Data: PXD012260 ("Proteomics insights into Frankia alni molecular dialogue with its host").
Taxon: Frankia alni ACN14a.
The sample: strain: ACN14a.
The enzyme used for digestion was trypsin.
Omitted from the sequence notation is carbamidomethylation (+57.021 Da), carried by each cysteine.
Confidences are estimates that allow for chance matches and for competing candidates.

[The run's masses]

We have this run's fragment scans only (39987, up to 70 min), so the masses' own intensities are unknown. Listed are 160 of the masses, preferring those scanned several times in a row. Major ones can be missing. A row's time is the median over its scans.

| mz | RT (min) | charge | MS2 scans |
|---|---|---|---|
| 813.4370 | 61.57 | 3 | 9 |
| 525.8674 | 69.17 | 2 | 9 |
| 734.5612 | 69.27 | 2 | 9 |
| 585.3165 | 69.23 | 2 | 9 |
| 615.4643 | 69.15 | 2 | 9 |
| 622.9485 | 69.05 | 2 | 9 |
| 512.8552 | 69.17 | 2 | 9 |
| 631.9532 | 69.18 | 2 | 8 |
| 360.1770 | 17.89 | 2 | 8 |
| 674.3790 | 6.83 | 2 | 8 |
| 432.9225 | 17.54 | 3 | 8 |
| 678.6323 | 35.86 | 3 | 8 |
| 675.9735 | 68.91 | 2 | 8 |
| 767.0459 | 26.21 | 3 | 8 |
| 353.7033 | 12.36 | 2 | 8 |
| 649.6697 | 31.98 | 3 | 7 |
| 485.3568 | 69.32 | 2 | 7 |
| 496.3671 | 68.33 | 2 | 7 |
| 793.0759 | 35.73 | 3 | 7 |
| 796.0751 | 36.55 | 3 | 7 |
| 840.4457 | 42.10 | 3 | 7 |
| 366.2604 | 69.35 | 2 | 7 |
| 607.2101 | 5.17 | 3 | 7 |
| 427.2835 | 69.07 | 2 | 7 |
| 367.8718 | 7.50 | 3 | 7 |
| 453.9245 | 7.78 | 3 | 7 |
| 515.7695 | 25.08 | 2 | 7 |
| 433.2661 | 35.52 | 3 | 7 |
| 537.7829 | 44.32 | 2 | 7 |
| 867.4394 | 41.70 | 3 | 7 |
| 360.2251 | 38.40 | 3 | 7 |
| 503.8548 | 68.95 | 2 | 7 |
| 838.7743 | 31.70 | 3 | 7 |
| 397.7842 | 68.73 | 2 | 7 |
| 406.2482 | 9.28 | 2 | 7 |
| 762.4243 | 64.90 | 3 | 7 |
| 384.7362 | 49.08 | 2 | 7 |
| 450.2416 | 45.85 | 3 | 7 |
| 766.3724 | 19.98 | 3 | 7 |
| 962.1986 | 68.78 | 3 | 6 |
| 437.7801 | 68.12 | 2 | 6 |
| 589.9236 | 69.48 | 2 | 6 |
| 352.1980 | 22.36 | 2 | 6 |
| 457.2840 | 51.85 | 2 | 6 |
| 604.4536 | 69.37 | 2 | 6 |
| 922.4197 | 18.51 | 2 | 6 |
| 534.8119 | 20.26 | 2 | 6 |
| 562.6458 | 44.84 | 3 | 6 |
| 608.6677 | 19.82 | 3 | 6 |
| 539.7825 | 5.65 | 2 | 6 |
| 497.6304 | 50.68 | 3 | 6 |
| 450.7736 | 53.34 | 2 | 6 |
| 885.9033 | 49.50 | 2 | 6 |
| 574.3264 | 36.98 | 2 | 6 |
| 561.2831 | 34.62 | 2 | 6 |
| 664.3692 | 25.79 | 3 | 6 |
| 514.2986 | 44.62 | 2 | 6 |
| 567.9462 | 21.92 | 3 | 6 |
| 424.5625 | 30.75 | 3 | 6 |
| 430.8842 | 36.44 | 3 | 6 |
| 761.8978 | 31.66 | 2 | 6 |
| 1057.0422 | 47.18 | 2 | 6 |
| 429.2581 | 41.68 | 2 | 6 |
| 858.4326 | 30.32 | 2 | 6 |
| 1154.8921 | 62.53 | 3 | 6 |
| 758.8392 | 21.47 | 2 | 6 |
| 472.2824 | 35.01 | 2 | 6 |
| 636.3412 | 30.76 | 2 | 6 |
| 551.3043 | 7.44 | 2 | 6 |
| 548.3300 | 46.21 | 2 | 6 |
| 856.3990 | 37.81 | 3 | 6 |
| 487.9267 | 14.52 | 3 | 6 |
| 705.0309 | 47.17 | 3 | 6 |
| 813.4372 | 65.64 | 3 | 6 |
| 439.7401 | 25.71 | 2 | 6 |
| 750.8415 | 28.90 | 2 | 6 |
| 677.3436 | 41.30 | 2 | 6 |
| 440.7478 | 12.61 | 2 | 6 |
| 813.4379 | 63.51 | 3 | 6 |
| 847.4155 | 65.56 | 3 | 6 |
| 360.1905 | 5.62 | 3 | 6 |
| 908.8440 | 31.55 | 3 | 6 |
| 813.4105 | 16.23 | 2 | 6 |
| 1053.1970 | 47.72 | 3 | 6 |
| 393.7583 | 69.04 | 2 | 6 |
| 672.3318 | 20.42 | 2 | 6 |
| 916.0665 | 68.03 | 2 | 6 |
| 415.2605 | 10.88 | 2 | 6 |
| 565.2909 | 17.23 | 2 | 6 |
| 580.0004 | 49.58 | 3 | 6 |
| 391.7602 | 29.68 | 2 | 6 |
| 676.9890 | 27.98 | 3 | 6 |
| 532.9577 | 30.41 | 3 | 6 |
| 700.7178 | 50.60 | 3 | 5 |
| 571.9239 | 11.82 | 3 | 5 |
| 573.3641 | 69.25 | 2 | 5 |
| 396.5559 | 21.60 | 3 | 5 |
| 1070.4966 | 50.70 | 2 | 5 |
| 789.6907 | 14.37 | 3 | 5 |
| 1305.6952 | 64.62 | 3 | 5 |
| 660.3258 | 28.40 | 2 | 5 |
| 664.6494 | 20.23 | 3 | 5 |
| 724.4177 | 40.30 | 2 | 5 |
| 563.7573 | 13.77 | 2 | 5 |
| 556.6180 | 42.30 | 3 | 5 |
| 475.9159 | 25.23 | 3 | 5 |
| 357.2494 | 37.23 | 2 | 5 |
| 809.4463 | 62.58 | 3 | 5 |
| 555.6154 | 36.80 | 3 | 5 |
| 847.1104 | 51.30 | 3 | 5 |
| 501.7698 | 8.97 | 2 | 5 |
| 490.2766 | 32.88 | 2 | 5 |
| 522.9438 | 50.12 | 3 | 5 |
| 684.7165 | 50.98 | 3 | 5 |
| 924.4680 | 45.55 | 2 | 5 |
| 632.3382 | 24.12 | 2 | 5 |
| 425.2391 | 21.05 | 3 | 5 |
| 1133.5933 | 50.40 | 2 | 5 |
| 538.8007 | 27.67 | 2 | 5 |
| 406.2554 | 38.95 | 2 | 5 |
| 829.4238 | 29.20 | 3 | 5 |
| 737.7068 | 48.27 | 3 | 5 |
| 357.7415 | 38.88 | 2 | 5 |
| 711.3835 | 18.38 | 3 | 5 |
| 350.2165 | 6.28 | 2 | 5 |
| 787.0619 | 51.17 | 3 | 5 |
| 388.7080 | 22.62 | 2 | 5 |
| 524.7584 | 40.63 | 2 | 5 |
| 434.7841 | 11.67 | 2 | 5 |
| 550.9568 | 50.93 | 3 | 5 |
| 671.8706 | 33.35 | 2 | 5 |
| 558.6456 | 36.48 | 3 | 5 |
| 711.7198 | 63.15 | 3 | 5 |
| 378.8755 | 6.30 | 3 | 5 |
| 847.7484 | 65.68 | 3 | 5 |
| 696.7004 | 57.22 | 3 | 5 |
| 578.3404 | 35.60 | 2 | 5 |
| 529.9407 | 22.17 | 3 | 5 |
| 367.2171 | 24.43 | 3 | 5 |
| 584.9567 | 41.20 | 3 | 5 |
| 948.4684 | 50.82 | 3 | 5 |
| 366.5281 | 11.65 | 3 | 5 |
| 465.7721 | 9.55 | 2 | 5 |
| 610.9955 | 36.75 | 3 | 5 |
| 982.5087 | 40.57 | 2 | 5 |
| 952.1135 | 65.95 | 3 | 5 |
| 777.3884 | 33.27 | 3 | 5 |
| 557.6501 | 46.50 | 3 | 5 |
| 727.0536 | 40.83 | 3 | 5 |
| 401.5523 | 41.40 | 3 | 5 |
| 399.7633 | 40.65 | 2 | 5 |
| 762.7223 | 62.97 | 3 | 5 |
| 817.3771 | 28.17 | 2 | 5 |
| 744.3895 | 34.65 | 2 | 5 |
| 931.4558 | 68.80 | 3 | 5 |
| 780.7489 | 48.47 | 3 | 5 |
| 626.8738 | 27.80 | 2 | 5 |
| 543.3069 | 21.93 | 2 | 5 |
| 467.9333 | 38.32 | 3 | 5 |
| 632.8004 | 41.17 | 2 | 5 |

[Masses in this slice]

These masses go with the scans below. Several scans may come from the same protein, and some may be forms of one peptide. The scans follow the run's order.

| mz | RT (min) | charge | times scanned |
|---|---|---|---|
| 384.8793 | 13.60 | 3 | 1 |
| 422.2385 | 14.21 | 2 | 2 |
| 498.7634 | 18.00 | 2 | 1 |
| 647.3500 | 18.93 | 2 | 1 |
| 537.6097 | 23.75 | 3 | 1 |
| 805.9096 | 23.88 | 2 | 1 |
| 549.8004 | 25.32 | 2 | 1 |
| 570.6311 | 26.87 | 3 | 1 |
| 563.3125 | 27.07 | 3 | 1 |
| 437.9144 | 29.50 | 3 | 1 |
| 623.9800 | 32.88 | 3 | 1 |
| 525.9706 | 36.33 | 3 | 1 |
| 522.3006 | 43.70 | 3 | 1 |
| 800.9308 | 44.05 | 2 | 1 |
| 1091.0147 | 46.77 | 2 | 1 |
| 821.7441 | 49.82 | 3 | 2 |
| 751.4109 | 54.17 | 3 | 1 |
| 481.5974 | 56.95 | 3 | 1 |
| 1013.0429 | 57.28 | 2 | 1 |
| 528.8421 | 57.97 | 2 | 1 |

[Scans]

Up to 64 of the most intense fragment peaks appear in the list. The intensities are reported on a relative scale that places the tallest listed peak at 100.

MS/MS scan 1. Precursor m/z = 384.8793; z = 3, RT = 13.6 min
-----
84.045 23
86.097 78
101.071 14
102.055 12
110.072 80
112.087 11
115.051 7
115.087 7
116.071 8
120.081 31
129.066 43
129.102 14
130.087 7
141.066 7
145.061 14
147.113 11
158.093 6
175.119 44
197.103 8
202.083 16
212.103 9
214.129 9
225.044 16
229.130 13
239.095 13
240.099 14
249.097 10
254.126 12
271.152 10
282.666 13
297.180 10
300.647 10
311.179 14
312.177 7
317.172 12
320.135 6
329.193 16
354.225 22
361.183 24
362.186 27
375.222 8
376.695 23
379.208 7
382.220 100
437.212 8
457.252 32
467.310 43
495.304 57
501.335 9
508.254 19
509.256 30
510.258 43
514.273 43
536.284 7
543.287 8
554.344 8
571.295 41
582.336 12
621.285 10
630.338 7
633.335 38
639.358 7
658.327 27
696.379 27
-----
Interpretation: RGPALSGGAGGRP (confidence 0.99)
Protein: Methyltransferase type 11 domain-containing protein (FRAAL6791, Q0RAX6)
Explained peaks:
86.097: imm L/I
112.087: imm R-NH3
116.071: y1
197.103: b2-NH3
202.083: int. SGG
214.129: b2
229.130: y5²⁺
271.152: int. GGR
282.666: b6-H2O²⁺
329.193: y3
354.225: a4
379.208: precursor-NH3³⁺
382.220: b4
457.252: y5
467.310: a5
495.304: b5
514.273: y6
554.344: a6
571.295: y7
582.336: b6
639.358: b7
658.327: y8
696.379: b8

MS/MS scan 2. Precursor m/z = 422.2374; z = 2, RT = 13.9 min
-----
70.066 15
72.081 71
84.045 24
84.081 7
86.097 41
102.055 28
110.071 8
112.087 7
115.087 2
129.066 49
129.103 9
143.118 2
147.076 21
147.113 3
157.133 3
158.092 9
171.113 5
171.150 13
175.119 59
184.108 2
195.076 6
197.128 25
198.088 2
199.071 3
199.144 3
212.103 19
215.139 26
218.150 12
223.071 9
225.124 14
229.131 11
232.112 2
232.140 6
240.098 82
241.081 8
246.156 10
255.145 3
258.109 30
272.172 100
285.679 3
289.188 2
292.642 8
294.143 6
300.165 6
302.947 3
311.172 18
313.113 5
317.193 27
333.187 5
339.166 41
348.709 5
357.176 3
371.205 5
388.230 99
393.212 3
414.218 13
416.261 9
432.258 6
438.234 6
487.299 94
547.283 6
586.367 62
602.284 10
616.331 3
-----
Interpretation: EQVVAAAR (confidence 0.99)
Protein: Fatty acid ABC transporter ATP-binding/permease protein (FRAAL0789, Q0RSK4)
Explained peaks:
72.081: imm V
84.045: imm E-H2O
102.055: a1
112.087: imm R-NH3
143.118: int. VA-CO
158.092: y1-NH3
171.113: int. VA
171.150: int. VV-CO
175.119: y1
199.144: int. VV
229.131: y2-NH3
240.098: b2-H2O
241.081: b2-NH3
246.156: y2
258.109: b2
300.165: y3-NH3
317.193: y3
339.166: b3-H2O
357.176: b3
371.205: y4-NH3
388.230: y4
438.234: b4-H2O
487.299: y5
586.367: y6

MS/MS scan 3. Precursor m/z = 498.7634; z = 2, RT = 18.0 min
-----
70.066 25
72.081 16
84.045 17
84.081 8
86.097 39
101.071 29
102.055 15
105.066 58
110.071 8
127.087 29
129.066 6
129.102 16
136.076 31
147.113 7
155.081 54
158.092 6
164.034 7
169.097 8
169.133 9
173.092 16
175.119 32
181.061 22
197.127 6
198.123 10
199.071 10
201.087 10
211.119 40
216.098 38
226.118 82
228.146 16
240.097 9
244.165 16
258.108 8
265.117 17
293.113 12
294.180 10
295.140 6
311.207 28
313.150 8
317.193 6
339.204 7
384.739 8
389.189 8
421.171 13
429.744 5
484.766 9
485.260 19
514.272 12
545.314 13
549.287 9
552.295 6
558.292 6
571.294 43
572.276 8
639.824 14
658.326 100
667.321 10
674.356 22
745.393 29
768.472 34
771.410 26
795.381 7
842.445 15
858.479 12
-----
Against scan 1, this peptide measures about 156.10 Da lighter. Recurring here: scan 1's y6, y7 and y8. Moved by the same mass: scan 1's b4 to 226.118 (b3 here), b5 to 339.204 (b4 here).
Interpretation: GPALSGGAGGRP (confidence 0.90)
Protein: Methyltransferase type 11 domain-containing protein (FRAAL6791, Q0RAX6)
Explained peaks:
70.066: imm P
86.097: imm L/I
127.087: a2
155.081: b2
198.123: a3
226.118: b3
311.207: a4
339.204: b4
514.272: y6
571.294: y7
658.326: y8
771.410: y9
842.445: y10
Apparently also in the isolation window: SQYEQLAEQNRK (3+), giving y1 147.113, b2 216.098, y4 545.314, y5 674.356, y6 745.393, y7 858.479

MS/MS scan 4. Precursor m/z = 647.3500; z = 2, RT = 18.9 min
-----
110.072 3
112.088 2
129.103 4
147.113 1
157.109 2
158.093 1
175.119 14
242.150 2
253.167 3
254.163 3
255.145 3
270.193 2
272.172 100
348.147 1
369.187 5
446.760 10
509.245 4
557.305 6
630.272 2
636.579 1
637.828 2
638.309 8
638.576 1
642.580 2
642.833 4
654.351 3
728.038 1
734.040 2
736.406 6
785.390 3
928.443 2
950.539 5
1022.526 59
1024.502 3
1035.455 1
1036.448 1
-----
Interpretation: LRPGTEPGVDPR (confidence 0.90)
Protein: Low molecular weight antigen MTB12-like C-terminal domain-containing protein (FRAAL6489, Q0RBS2)
Explained peaks:
112.088: imm R-NH3
157.109: y1-H2O
158.093: y1-NH3
175.119: y1
253.167: b2-NH3
254.163: y2-H2O
255.145: y2-NH3
270.193: b2
272.172: y2
369.187: y3-H2O
654.351: b6
1022.526: b10
1024.502: y10

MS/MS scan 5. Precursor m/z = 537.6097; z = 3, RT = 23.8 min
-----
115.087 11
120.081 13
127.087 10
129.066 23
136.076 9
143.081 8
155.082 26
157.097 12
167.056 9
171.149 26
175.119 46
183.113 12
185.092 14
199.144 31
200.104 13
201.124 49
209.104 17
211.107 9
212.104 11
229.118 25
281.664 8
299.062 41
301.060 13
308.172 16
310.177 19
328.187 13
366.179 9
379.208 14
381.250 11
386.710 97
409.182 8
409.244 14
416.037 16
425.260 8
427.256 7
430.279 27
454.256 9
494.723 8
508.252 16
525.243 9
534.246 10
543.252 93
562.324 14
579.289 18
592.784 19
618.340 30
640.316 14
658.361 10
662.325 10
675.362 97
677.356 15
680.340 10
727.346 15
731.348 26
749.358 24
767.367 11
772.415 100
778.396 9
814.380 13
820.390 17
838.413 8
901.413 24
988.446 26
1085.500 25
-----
Interpretation: EVVVVPSSSSGEAAHR (confidence 0.99)
Protein: Exodeoxyribonuclease V (FRAAL2853, Q0RLV7)
Explained peaks:
175.119: y1
201.124: a2
211.107: b2-H2O
229.118: b2
310.177: b3-H2O
328.187: b3
409.182: int. EAAH
409.244: b4-H2O
427.256: b4
454.256: y4
494.723: y10²⁺
534.246: y11-H2O²⁺
543.252: y11²⁺
592.784: y12²⁺
640.316: y6
727.346: y7
814.380: y8
901.413: y9
988.446: y10
1085.500: y11

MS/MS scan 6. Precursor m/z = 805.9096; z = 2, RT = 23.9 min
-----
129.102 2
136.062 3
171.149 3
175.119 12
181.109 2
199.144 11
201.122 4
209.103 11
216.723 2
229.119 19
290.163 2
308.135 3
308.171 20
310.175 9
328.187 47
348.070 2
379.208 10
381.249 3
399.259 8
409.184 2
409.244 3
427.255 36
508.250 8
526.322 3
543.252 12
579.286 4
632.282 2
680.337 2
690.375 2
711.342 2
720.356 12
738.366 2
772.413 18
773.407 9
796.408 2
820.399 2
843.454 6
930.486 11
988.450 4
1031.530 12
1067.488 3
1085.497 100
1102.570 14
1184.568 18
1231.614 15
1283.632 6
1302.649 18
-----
Same neutral mass as scan 5, at another charge and at about the same time. Recurring here: scan 5's b2, b3, b4, y1, y10, y11 and y11²⁺.
Interpretation: EVVVVPSSSSGEAAHR (confidence 0.90)
Protein: Exodeoxyribonuclease V (FRAAL2853, Q0RLV7)
Explained peaks:
171.149: int. VV-CO
175.119: y1
181.109: int. AH-CO
199.144: int. VV
201.122: a2
209.103: int. AH
229.119: b2
310.175: b3-H2O
328.187: b3
399.259: a4
409.184: int. EAAH
409.244: b4-H2O
427.255: b4
526.322: b5
543.252: y11²⁺
988.450: y10
1067.488: y11-H2O
1085.497: y11
1184.568: y12
1283.632: y13
Apparently also in the isolation window: VAHAEATSAPGGMGVVR (2+), giving b3 308.171, b4 379.208, b5 508.250, b6 579.286, b7 680.337, y8 772.413, y9 843.454, y10 930.486, y11 1031.530, y12 1102.570, y13 1231.614, y14 1302.649

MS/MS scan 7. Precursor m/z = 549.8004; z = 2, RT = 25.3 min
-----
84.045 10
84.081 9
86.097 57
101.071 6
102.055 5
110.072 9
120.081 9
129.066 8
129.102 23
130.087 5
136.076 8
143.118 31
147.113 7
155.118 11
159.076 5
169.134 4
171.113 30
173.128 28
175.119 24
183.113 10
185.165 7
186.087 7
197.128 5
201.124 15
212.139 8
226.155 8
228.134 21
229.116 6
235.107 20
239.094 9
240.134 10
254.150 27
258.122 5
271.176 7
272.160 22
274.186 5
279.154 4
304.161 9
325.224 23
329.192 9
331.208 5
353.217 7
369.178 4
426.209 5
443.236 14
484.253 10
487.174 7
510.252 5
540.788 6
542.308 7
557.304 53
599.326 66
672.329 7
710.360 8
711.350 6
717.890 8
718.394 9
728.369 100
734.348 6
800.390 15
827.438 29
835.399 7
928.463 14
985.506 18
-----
Interpretation: LGTVEGVNGPR (confidence 0.99)
Protein: Exodeoxyribonuclease V (FRAAL2853, Q0RLV7)
Explained peaks:
84.045: imm E-H2O
86.097: imm L/I
102.055: imm E
143.118: a2
159.076: int. GT
171.113: b2
173.128: int. TV-CO
175.119: y1
183.113: int. TV-H2O
201.124: int. TV
254.150: b3-H2O
272.160: b3
329.192: y3
353.217: b4-H2O
426.209: y4-NH3
443.236: y4
484.253: y10-H2O²⁺
540.788: precursor-H2O²⁺
542.308: y5
599.326: y6
710.360: y7-H2O
728.369: y7
985.506: y10
Apparently also in the isolation window: GLGAGADPEVGR (2+), giving b3 228.134, y3 331.208, y5 557.304, y6 672.329, y8 800.390

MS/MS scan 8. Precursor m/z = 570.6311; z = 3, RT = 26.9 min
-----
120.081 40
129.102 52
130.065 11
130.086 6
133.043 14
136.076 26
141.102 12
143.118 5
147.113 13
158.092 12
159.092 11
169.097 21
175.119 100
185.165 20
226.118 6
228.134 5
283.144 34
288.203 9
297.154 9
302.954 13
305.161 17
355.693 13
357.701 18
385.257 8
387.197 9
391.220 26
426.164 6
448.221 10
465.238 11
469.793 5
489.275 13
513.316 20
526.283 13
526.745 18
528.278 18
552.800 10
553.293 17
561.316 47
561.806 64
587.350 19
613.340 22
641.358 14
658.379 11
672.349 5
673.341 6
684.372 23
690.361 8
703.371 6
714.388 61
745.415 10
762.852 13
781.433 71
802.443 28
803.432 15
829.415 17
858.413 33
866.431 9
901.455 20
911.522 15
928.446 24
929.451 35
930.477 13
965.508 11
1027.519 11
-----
Interpretation: RLEELCGAPASTLHR (confidence 0.99)
Protein: Exodeoxyribonuclease V (FRAAL2853, Q0RLV7)
Explained peaks:
133.043: imm C(cam)
158.092: y1-NH3
175.119: y1
226.118: int. GAP
297.154: int. GAPA
391.220: y7²⁺
526.745: y10-NH3²⁺
528.278: b4
613.340: y5
641.358: b5
684.372: y6
781.433: y7
858.413: b7
901.455: a8
929.451: b8

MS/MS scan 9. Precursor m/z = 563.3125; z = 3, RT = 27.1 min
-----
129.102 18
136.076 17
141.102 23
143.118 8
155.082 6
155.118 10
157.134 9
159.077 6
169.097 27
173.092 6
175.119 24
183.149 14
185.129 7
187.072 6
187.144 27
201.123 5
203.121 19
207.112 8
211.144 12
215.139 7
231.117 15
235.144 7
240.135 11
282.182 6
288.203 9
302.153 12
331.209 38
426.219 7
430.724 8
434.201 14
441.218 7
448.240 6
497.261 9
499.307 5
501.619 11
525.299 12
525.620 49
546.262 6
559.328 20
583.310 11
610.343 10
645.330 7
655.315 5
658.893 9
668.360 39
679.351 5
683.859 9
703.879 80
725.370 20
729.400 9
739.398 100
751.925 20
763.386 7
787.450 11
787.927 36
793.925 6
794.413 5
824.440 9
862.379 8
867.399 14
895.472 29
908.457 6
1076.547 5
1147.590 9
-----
Interpretation: LPAAGITRPEHVDVGR (confidence 0.99)
Protein: Exodeoxyribonuclease V (FRAAL2853, Q0RLV7)
Explained peaks:
175.119: y1
183.149: a2
211.144: b2
240.135: int. PAA
282.182: b3
331.209: y3
525.620: y15³⁺
583.310: y10²⁺
668.360: y12²⁺
703.879: y13²⁺
739.398: y14²⁺
787.927: y15²⁺
908.457: y8
1147.590: y10-H2O

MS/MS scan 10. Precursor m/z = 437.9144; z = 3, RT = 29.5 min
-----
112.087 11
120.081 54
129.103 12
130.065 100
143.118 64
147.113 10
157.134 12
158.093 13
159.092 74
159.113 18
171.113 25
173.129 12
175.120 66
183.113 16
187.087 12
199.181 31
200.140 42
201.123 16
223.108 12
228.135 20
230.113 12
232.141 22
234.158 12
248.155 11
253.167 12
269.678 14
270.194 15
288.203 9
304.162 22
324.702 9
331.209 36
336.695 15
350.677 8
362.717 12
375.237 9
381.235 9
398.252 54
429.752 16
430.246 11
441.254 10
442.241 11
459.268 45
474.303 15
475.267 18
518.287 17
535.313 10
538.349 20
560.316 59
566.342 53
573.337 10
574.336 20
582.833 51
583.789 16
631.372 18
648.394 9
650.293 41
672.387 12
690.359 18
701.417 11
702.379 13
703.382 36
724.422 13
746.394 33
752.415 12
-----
Interpretation: LRQPAWTQVGR (confidence 0.99)
Protein: Methyltransferase type 11 domain-containing protein (FRAAL6791, Q0RAX6)
Explained peaks:
112.087: imm R-NH3
158.093: y1-NH3
159.092: imm W
175.120: y1
232.141: y2
248.155: b4²⁺
253.167: b2-NH3
270.194: b2
331.209: y3
398.252: b3
441.254: y4-H2O
442.241: y4-NH3
459.268: y4
538.349: a5
560.316: y5
566.342: b5
724.422: a6
746.394: y6
752.415: b6

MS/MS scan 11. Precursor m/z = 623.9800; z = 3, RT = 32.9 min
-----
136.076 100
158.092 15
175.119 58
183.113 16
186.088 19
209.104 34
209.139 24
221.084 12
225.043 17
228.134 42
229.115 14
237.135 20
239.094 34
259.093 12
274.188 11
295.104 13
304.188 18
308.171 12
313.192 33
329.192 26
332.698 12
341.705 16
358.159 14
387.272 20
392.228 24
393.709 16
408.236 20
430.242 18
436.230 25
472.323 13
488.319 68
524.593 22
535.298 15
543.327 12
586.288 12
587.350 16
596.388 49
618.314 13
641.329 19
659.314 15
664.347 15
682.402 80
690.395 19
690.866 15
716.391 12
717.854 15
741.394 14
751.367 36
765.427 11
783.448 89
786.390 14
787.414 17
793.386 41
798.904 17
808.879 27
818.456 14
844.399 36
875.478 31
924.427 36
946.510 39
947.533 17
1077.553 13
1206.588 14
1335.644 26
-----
Interpretation: LNAHVEEMYTGHTLVR (confidence 0.99)
Protein: Fatty acid ABC transporter ATP-binding/permease protein (FRAAL0789, Q0RSK4)
Explained peaks:
136.076: imm Y
158.092: y1-NH3
175.119: y1
186.088: int. NA
209.104: int. AH
209.139: int. HV-CO
228.134: b2
237.135: int. HV
259.093: int. EE
274.188: y2
304.188: y5-H2O²⁺
308.171: int. AHV
313.192: y5²⁺
332.698: y6-H2O²⁺
341.705: y6²⁺
358.159: int. VEE
387.272: y3
392.228: y7²⁺
408.236: a4
436.230: b4
488.319: y4
524.593: y13³⁺
535.298: b5
586.288: y15³⁺
618.314: precursor-NH3³⁺
659.314: y11-H2O²⁺
664.347: b6
682.402: y6
717.854: y12²⁺
783.448: y7
786.390: y13²⁺
793.386: b7
924.427: b8
946.510: y8
1077.553: y9
1206.588: y10
1335.644: y11
Apparently also in the isolation window: GASGTGGAFLTPGR (2+), giving y3 329.192, y4 430.242, y5 543.327, y6 690.395, y8 818.456, y9 875.478

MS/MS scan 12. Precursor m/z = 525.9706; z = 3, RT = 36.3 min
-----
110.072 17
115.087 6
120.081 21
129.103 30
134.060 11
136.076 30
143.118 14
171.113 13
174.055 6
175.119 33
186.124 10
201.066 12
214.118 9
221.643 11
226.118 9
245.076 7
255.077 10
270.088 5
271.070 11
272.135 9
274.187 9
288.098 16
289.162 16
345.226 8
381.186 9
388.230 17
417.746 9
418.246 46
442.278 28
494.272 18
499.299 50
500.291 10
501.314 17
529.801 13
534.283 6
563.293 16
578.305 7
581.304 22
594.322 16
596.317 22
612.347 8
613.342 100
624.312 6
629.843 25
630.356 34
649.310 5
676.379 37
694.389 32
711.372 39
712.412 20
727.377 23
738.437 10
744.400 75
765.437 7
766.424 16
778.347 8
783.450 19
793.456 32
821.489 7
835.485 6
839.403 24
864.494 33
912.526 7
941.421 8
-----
Interpretation: AATHLSIVAVNGPAVR (confidence 0.99)
Protein: Exodeoxyribonuclease V (FRAAL2853, Q0RLV7)
Explained peaks:
110.072: imm H
115.087: a2
143.118: int. VA-CO
171.113: int. VA
175.119: y1
186.124: int. VN-CO
214.118: int. VN
221.643: y4²⁺
226.118: b3-H2O
274.187: y2
345.226: y3
381.186: b4
388.230: b8-H2O²⁺
442.278: y4
494.272: b5
499.299: y5
563.293: b6-H2O
581.304: b6
596.317: y6-NH3
613.342: y6
676.379: b7-H2O
694.389: b7
712.412: y7
766.424: y8-NH3
783.450: y8
793.456: b8
864.494: b9

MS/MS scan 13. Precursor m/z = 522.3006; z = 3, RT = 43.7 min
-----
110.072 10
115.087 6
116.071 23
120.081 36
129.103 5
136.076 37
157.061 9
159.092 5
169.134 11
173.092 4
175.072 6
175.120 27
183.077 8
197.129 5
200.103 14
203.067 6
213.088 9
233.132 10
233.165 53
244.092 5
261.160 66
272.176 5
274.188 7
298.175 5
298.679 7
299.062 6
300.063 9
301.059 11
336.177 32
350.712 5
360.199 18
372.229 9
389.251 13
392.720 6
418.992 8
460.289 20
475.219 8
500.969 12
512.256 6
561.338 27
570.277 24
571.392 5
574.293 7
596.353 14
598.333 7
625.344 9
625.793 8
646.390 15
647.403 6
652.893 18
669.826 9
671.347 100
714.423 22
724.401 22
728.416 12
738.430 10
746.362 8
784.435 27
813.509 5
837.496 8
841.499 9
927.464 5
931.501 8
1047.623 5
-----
Interpretation: M(+15.99)LTRPLIYTALTR (confidence 0.99)
Protein: Exodeoxyribonuclease V (FRAAL2853, Q0RLV7)
Explained peaks:
136.076: imm Y
175.120: y1
197.129: b2-CH4SO
233.132: a2
298.175: b3-CH4SO
372.229: y3-NH3
389.251: y3
460.289: y4
500.969: precursor-CH4SO³⁺
561.338: y5
652.893: y11²⁺
724.401: y6
728.416: b6
813.509: a7
841.499: b7
1047.623: y9

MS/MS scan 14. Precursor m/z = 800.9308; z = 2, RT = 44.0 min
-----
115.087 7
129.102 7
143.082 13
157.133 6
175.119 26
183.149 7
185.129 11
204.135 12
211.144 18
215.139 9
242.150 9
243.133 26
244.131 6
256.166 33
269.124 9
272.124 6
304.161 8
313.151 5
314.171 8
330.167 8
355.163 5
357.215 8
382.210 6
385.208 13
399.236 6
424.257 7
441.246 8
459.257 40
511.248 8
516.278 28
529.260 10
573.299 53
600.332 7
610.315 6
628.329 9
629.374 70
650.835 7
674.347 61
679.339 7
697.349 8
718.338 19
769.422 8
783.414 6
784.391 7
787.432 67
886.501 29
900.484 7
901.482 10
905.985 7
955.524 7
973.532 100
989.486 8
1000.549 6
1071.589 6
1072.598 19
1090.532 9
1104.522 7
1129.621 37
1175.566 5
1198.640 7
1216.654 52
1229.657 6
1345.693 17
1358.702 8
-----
Interpretation: AALESGVSVLTGGPGTGK (confidence 0.99)
Protein: Exodeoxyribonuclease V (FRAAL2853, Q0RLV7)
Explained peaks:
115.087: a2
129.102: y1-H2O
143.082: b2
157.133: int. AL-CO
185.129: int. AL
204.135: y2
215.139: int. LT
243.133: int. LE
244.131: int. SGV
256.166: b3
269.124: int. GGPG
313.151: int. TGGP
314.171: int. ALE
330.167: int. LES
357.215: a4
385.208: b4
441.246: y5-H2O
459.257: y5
511.248: b6-H2O
516.278: y6
529.260: b6
573.299: y7
600.332: a7
610.315: b7-H2O
628.329: b7
674.347: y8
697.349: b8-H2O
769.422: y9-H2O
787.432: y9
886.501: y10
955.524: y11-H2O
973.532: y11
1072.598: y12
1129.621: y13
1198.640: y14-H2O
1216.654: y14
1345.693: y15

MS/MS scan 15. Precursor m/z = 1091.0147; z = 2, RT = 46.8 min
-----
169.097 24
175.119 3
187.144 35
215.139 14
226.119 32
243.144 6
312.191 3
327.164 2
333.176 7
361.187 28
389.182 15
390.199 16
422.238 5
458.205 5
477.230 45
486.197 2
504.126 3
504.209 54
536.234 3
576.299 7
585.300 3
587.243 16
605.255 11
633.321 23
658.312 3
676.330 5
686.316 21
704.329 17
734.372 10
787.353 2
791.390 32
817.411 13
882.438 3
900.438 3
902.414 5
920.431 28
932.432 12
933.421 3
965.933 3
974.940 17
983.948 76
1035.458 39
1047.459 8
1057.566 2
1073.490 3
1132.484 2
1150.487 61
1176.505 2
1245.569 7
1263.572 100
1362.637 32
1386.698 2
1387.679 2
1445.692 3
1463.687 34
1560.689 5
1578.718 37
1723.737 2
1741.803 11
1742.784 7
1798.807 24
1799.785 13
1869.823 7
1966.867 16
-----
Interpretation: TLPAGYDTVLDDEGTGVSGGEK (confidence 0.99)
Protein: Fatty acid ABC transporter ATP-binding/permease protein (FRAAL0789, Q0RSK4)
Explained peaks:
169.097: int. PA
187.144: a2
215.139: b2
226.119: int. PAG
312.191: b3
333.176: y3
389.182: int. PAGY
390.199: y4
422.238: b5-H2O
477.230: y5
504.209: int. PAGYD
576.299: y6
585.300: b6-H2O
605.255: int. PAGYDT
633.321: y7
734.372: y8
791.390: y9
900.438: b9-H2O
902.414: y10-H2O
920.431: y10
974.940: y20-H2O²⁺
983.948: y20²⁺
1035.458: y11
1132.484: y12-H2O
1150.487: y12
1245.569: y13-H2O
1263.572: y13
1362.637: y14
1463.687: y15
1560.689: y16-H2O
1578.718: y16
1798.807: y18
1869.823: y19

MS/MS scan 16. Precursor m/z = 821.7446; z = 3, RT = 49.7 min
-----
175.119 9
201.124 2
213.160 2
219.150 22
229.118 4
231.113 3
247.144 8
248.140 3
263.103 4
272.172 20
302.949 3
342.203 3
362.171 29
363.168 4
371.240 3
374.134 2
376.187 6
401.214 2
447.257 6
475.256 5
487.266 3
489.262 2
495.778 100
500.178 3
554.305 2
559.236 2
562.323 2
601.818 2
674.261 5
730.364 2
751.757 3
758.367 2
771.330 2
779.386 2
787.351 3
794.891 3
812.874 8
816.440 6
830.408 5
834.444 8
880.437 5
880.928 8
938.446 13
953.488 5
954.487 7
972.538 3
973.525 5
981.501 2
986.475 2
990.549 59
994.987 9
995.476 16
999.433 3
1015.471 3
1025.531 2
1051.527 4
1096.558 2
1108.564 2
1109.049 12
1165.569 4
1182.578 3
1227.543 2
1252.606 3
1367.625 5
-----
Interpretation: VFDLLDTAEQEPDPPAPARPER (confidence 0.99)
Protein: Fatty acid ABC transporter ATP-binding/permease protein (FRAAL0789, Q0RSK4)
Explained peaks:
175.119: y1
201.124: int. DL-CO
219.150: a2
229.118: int. DL
247.144: b2
263.103: int. FD
342.203: int. DLL
362.171: b3
376.187: int. FDL
401.214: y3
447.257: a4
475.256: b4
487.266: y9-NH3²⁺
495.778: y9²⁺
601.818: y11²⁺
730.364: y13²⁺
794.891: y14²⁺
830.408: y15²⁺
880.928: y16²⁺
938.446: y17²⁺
972.538: y9-H2O
973.525: y9-NH3
986.475: b9-H2O
990.549: y9
994.987: y18²⁺
1051.527: y19²⁺
1109.049: y20²⁺
1182.578: y21²⁺

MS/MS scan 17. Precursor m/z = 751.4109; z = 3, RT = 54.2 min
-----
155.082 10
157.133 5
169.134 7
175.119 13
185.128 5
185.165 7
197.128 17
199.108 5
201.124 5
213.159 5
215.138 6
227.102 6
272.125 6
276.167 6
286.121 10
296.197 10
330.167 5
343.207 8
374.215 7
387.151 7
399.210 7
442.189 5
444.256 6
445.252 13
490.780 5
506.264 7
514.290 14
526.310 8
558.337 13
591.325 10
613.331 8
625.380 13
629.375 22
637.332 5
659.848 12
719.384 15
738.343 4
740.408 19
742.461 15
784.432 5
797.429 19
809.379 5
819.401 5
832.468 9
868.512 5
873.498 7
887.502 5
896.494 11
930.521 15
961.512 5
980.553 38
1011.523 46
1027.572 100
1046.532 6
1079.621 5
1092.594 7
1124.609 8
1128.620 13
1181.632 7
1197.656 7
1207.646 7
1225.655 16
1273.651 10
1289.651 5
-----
Interpretation: ARGVAAVDGVDLTPGMLALAAQR (confidence 0.99)
Protein: Methyltransferase type 11 domain-containing protein (FRAAL6791, Q0RAX6)
Explained peaks:
155.082: int. PG
175.119: y1
197.128: int. LT-H2O
199.108: int. TP
215.138: int. LT
272.125: int. VDG
286.121: int. PGM
330.167: int. DLT
374.215: y3
387.151: int. DGVD
445.252: y4
506.264: b11²⁺
514.290: y10²⁺
526.310: b6
558.337: y5
613.331: b13²⁺
625.380: b7
629.375: y6
740.408: b8
742.461: y7
797.429: b9
873.498: y8
896.494: b10
930.521: y9
1011.523: b11
1027.572: y10
1124.609: b12
1128.620: y11
1197.656: a13
1207.646: b13-H2O
1225.655: b13
Apparently also in the isolation window: ALANWDPAAAPSQEIQFTPAR (3+), giving b2 185.128, y3 343.207, y4 444.256, y5 591.325, y6 719.384, y7 832.468, y8 961.512, y11 1273.651

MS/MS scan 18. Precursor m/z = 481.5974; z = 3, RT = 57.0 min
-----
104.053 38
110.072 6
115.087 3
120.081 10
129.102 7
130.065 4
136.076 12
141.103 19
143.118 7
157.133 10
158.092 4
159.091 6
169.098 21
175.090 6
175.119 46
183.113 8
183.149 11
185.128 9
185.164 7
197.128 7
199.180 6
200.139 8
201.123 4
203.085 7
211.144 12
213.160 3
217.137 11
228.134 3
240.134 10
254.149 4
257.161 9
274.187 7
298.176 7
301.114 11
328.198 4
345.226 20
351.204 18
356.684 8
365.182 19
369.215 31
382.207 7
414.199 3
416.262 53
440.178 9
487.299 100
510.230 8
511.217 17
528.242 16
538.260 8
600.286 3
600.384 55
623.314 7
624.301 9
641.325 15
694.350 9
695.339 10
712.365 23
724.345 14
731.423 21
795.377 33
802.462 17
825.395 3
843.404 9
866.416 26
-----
Interpretation: QVDGGAIAMLAAAVR (confidence 0.99)
Protein: Exodeoxyribonuclease V (FRAAL2853, Q0RLV7)
Explained peaks:
104.053: imm M
157.133: int. AI-CO
158.092: y1-NH3
175.090: int. AM-CO
175.119: y1
185.128: int. AI
200.139: a2
203.085: int. AM
228.134: b2
257.161: y2-NH3
274.187: y2
301.114: int. DGGA
328.198: y3-NH3
345.226: y3
416.262: y4
440.178: b5-NH3
487.299: y5
510.230: b6-H2O
511.217: b6-NH3
528.242: b6
600.384: y6
623.314: b7-H2O
624.301: b7-NH3
641.325: b7
694.350: b8-H2O
695.339: b8-NH3
712.365: b8
731.423: y7
802.462: y8
825.395: b9-H2O
843.404: b9

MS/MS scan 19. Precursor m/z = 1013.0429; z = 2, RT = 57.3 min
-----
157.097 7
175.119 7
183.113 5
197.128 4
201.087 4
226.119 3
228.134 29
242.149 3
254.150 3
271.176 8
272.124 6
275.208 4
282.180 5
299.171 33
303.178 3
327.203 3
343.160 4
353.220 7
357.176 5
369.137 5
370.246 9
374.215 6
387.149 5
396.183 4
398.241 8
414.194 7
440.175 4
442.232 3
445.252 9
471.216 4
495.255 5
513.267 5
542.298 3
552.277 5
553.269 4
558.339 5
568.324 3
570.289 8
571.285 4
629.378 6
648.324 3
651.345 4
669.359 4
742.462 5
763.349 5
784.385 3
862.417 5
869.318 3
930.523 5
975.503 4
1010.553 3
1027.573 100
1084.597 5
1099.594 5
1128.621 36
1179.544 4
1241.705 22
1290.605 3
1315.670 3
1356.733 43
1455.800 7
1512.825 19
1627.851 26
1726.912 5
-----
Against scan 17, this peptide measures about 227.14 Da lighter. Shared peaks include scan 17's y3, y4, y5, y6, y7, y9, y10 and y11. Shifted by that mass: scan 17's b6 to 299.171 (b4 here), b7 to 398.241 (b5 here), b8 to 513.267 (b6 here), b9 to 570.289 (b7 here), b10 to 669.359 (b8 here).
Interpretation: GVAAVDGVDLTPGMLALAAQR (confidence 0.99)
Protein: Methyltransferase type 11 domain-containing protein (FRAAL6791, Q0RAX6)
Explained peaks:
157.097: b2
175.119: y1
228.134: b3
242.149: int. VAA
271.176: a4
272.124: int. VDG
299.171: b4
303.178: y2
327.203: int. ALAA
343.160: int. AVDG
357.176: int. AAVD
370.246: a5
374.215: y3
387.149: int. DGVD
398.241: b5
445.252: y4
495.255: b6-H2O
513.267: b6
542.298: a7
552.277: b7-H2O
558.339: y5
570.289: b7
629.378: y6
651.345: b8-H2O
669.359: b8
742.462: y7
784.385: b9
930.523: y9
1010.553: y10-NH3
1027.573: y10
1128.621: y11
1241.705: y12
1356.733: y13
1455.800: y14
1512.825: y15
1627.851: y16
1726.912: y17

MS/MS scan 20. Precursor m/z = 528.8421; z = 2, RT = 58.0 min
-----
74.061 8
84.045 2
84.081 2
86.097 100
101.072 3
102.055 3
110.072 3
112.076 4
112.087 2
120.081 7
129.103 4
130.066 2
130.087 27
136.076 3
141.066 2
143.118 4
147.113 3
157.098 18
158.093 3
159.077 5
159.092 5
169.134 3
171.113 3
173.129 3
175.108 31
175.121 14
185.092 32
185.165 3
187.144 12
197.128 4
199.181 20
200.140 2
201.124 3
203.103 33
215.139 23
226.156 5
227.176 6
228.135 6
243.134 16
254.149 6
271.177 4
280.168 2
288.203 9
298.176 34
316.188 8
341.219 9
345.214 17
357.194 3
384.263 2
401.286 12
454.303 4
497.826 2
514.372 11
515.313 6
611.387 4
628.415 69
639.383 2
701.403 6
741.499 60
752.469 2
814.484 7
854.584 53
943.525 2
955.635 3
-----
Interpretation: TTLINLLLR (confidence 0.99)
Protein: Fatty acid ABC transporter ATP-binding/permease protein (FRAAL0789, Q0RSK4)
Explained peaks:
74.061: a1
86.097: imm L/I
112.087: imm R-NH3
158.093: y1-NH3
175.108: a2
175.121: y1
185.092: b2-H2O
187.144: int. TL-CO
197.128: int. TL-H2O
199.181: int. LI-CO
200.140: int. IN-CO
203.103: b2
215.139: int. TL
227.176: int. LI
228.135: int. IN
271.177: y2-NH3
288.203: y2
298.176: b3-H2O
316.188: b3
341.219: int. LIN
384.263: y3-NH3
401.286: y3
454.303: int. LINL
514.372: y4
611.387: y5-NH3
628.415: y5
741.499: y6
854.584: y7
955.635: y8

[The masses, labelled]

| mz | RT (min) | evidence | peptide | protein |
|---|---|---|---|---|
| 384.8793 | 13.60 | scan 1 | RGPALSGGAGGRP | Methyltransferase type 11 domain-containing protein (Q0RAX6) |
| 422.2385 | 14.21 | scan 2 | EQVVAAAR | Fatty acid ABC transporter ATP-binding/permease protein (Q0RSK4) |
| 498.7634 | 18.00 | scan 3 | GPALSGGAGGRP | Methyltransferase type 11 domain-containing protein (Q0RAX6) |
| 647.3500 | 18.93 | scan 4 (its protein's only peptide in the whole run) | LRPGTEPGVDPR | Low molecular weight antigen MTB12-like C-terminal domain-containing protein (Q0RBS2) (rests on one peptide) |
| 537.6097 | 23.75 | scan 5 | EVVVVPSSSSGEAAHR | Exodeoxyribonuclease V (Q0RLV7) |
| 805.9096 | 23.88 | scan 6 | EVVVVPSSSSGEAAHR | Exodeoxyribonuclease V (Q0RLV7) |
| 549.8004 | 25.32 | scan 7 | LGTVEGVNGPR | Exodeoxyribonuclease V (Q0RLV7) |
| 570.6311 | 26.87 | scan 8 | RLEELCGAPASTLHR | Exodeoxyribonuclease V (Q0RLV7) |
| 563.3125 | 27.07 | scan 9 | LPAAGITRPEHVDVGR | Exodeoxyribonuclease V (Q0RLV7) |
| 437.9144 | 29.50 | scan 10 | LRQPAWTQVGR | Methyltransferase type 11 domain-containing protein (Q0RAX6) |
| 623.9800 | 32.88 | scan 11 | LNAHVEEMYTGHTLVR | Fatty acid ABC transporter ATP-binding/permease protein (Q0RSK4) |
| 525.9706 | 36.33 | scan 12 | AATHLSIVAVNGPAVR | Exodeoxyribonuclease V (Q0RLV7) |
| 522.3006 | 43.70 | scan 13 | M(+15.99)LTRPLIYTALTR | Exodeoxyribonuclease V (Q0RLV7) |
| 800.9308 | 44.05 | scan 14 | AALESGVSVLTGGPGTGK | Exodeoxyribonuclease V (Q0RLV7) |
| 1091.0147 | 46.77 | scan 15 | TLPAGYDTVLDDEGTGVSGGEK | Fatty acid ABC transporter ATP-binding/permease protein (Q0RSK4) |
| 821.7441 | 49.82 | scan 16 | VFDLLDTAEQEPDPPAPARPER | Fatty acid ABC transporter ATP-binding/permease protein (Q0RSK4) |
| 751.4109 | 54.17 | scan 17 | ARGVAAVDGVDLTPGMLALAAQR | Methyltransferase type 11 domain-containing protein (Q0RAX6) |
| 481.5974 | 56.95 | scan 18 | QVDGGAIAMLAAAVR | Exodeoxyribonuclease V (Q0RLV7) |
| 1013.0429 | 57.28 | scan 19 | GVAAVDGVDLTPGMLALAAQR | Methyltransferase type 11 domain-containing protein (Q0RAX6) |
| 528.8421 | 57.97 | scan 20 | TTLINLLLR | Fatty acid ABC transporter ATP-binding/permease protein (Q0RSK4) |

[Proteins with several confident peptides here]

- Scans 1, 3, 10, 17 and 19: 5 peptides of Methyltransferase type 11 domain-containing protein (FRAAL6791, Q0RAX6). These scans cover residues 30-40, 57-79 and 217-229 of its 229 residues.
- Scans 2, 11, 15, 16 and 20: 5 peptides of Fatty acid ABC transporter ATP-binding/permease protein (FRAAL0789, Q0RSK4). These scans cover residues 255-270, 370-391, 436-444, 500-507 and 517-538 of its 639 residues.
- Scans 5, 6, 7, 8, 9, 12, 13, 14 and 18: 8 peptides of Exodeoxyribonuclease V (FRAAL2853, Q0RLV7). These scans cover residues 64-90, 364-381, 411-425, 513-527, 541-556 and 693-721 of its 805 residues.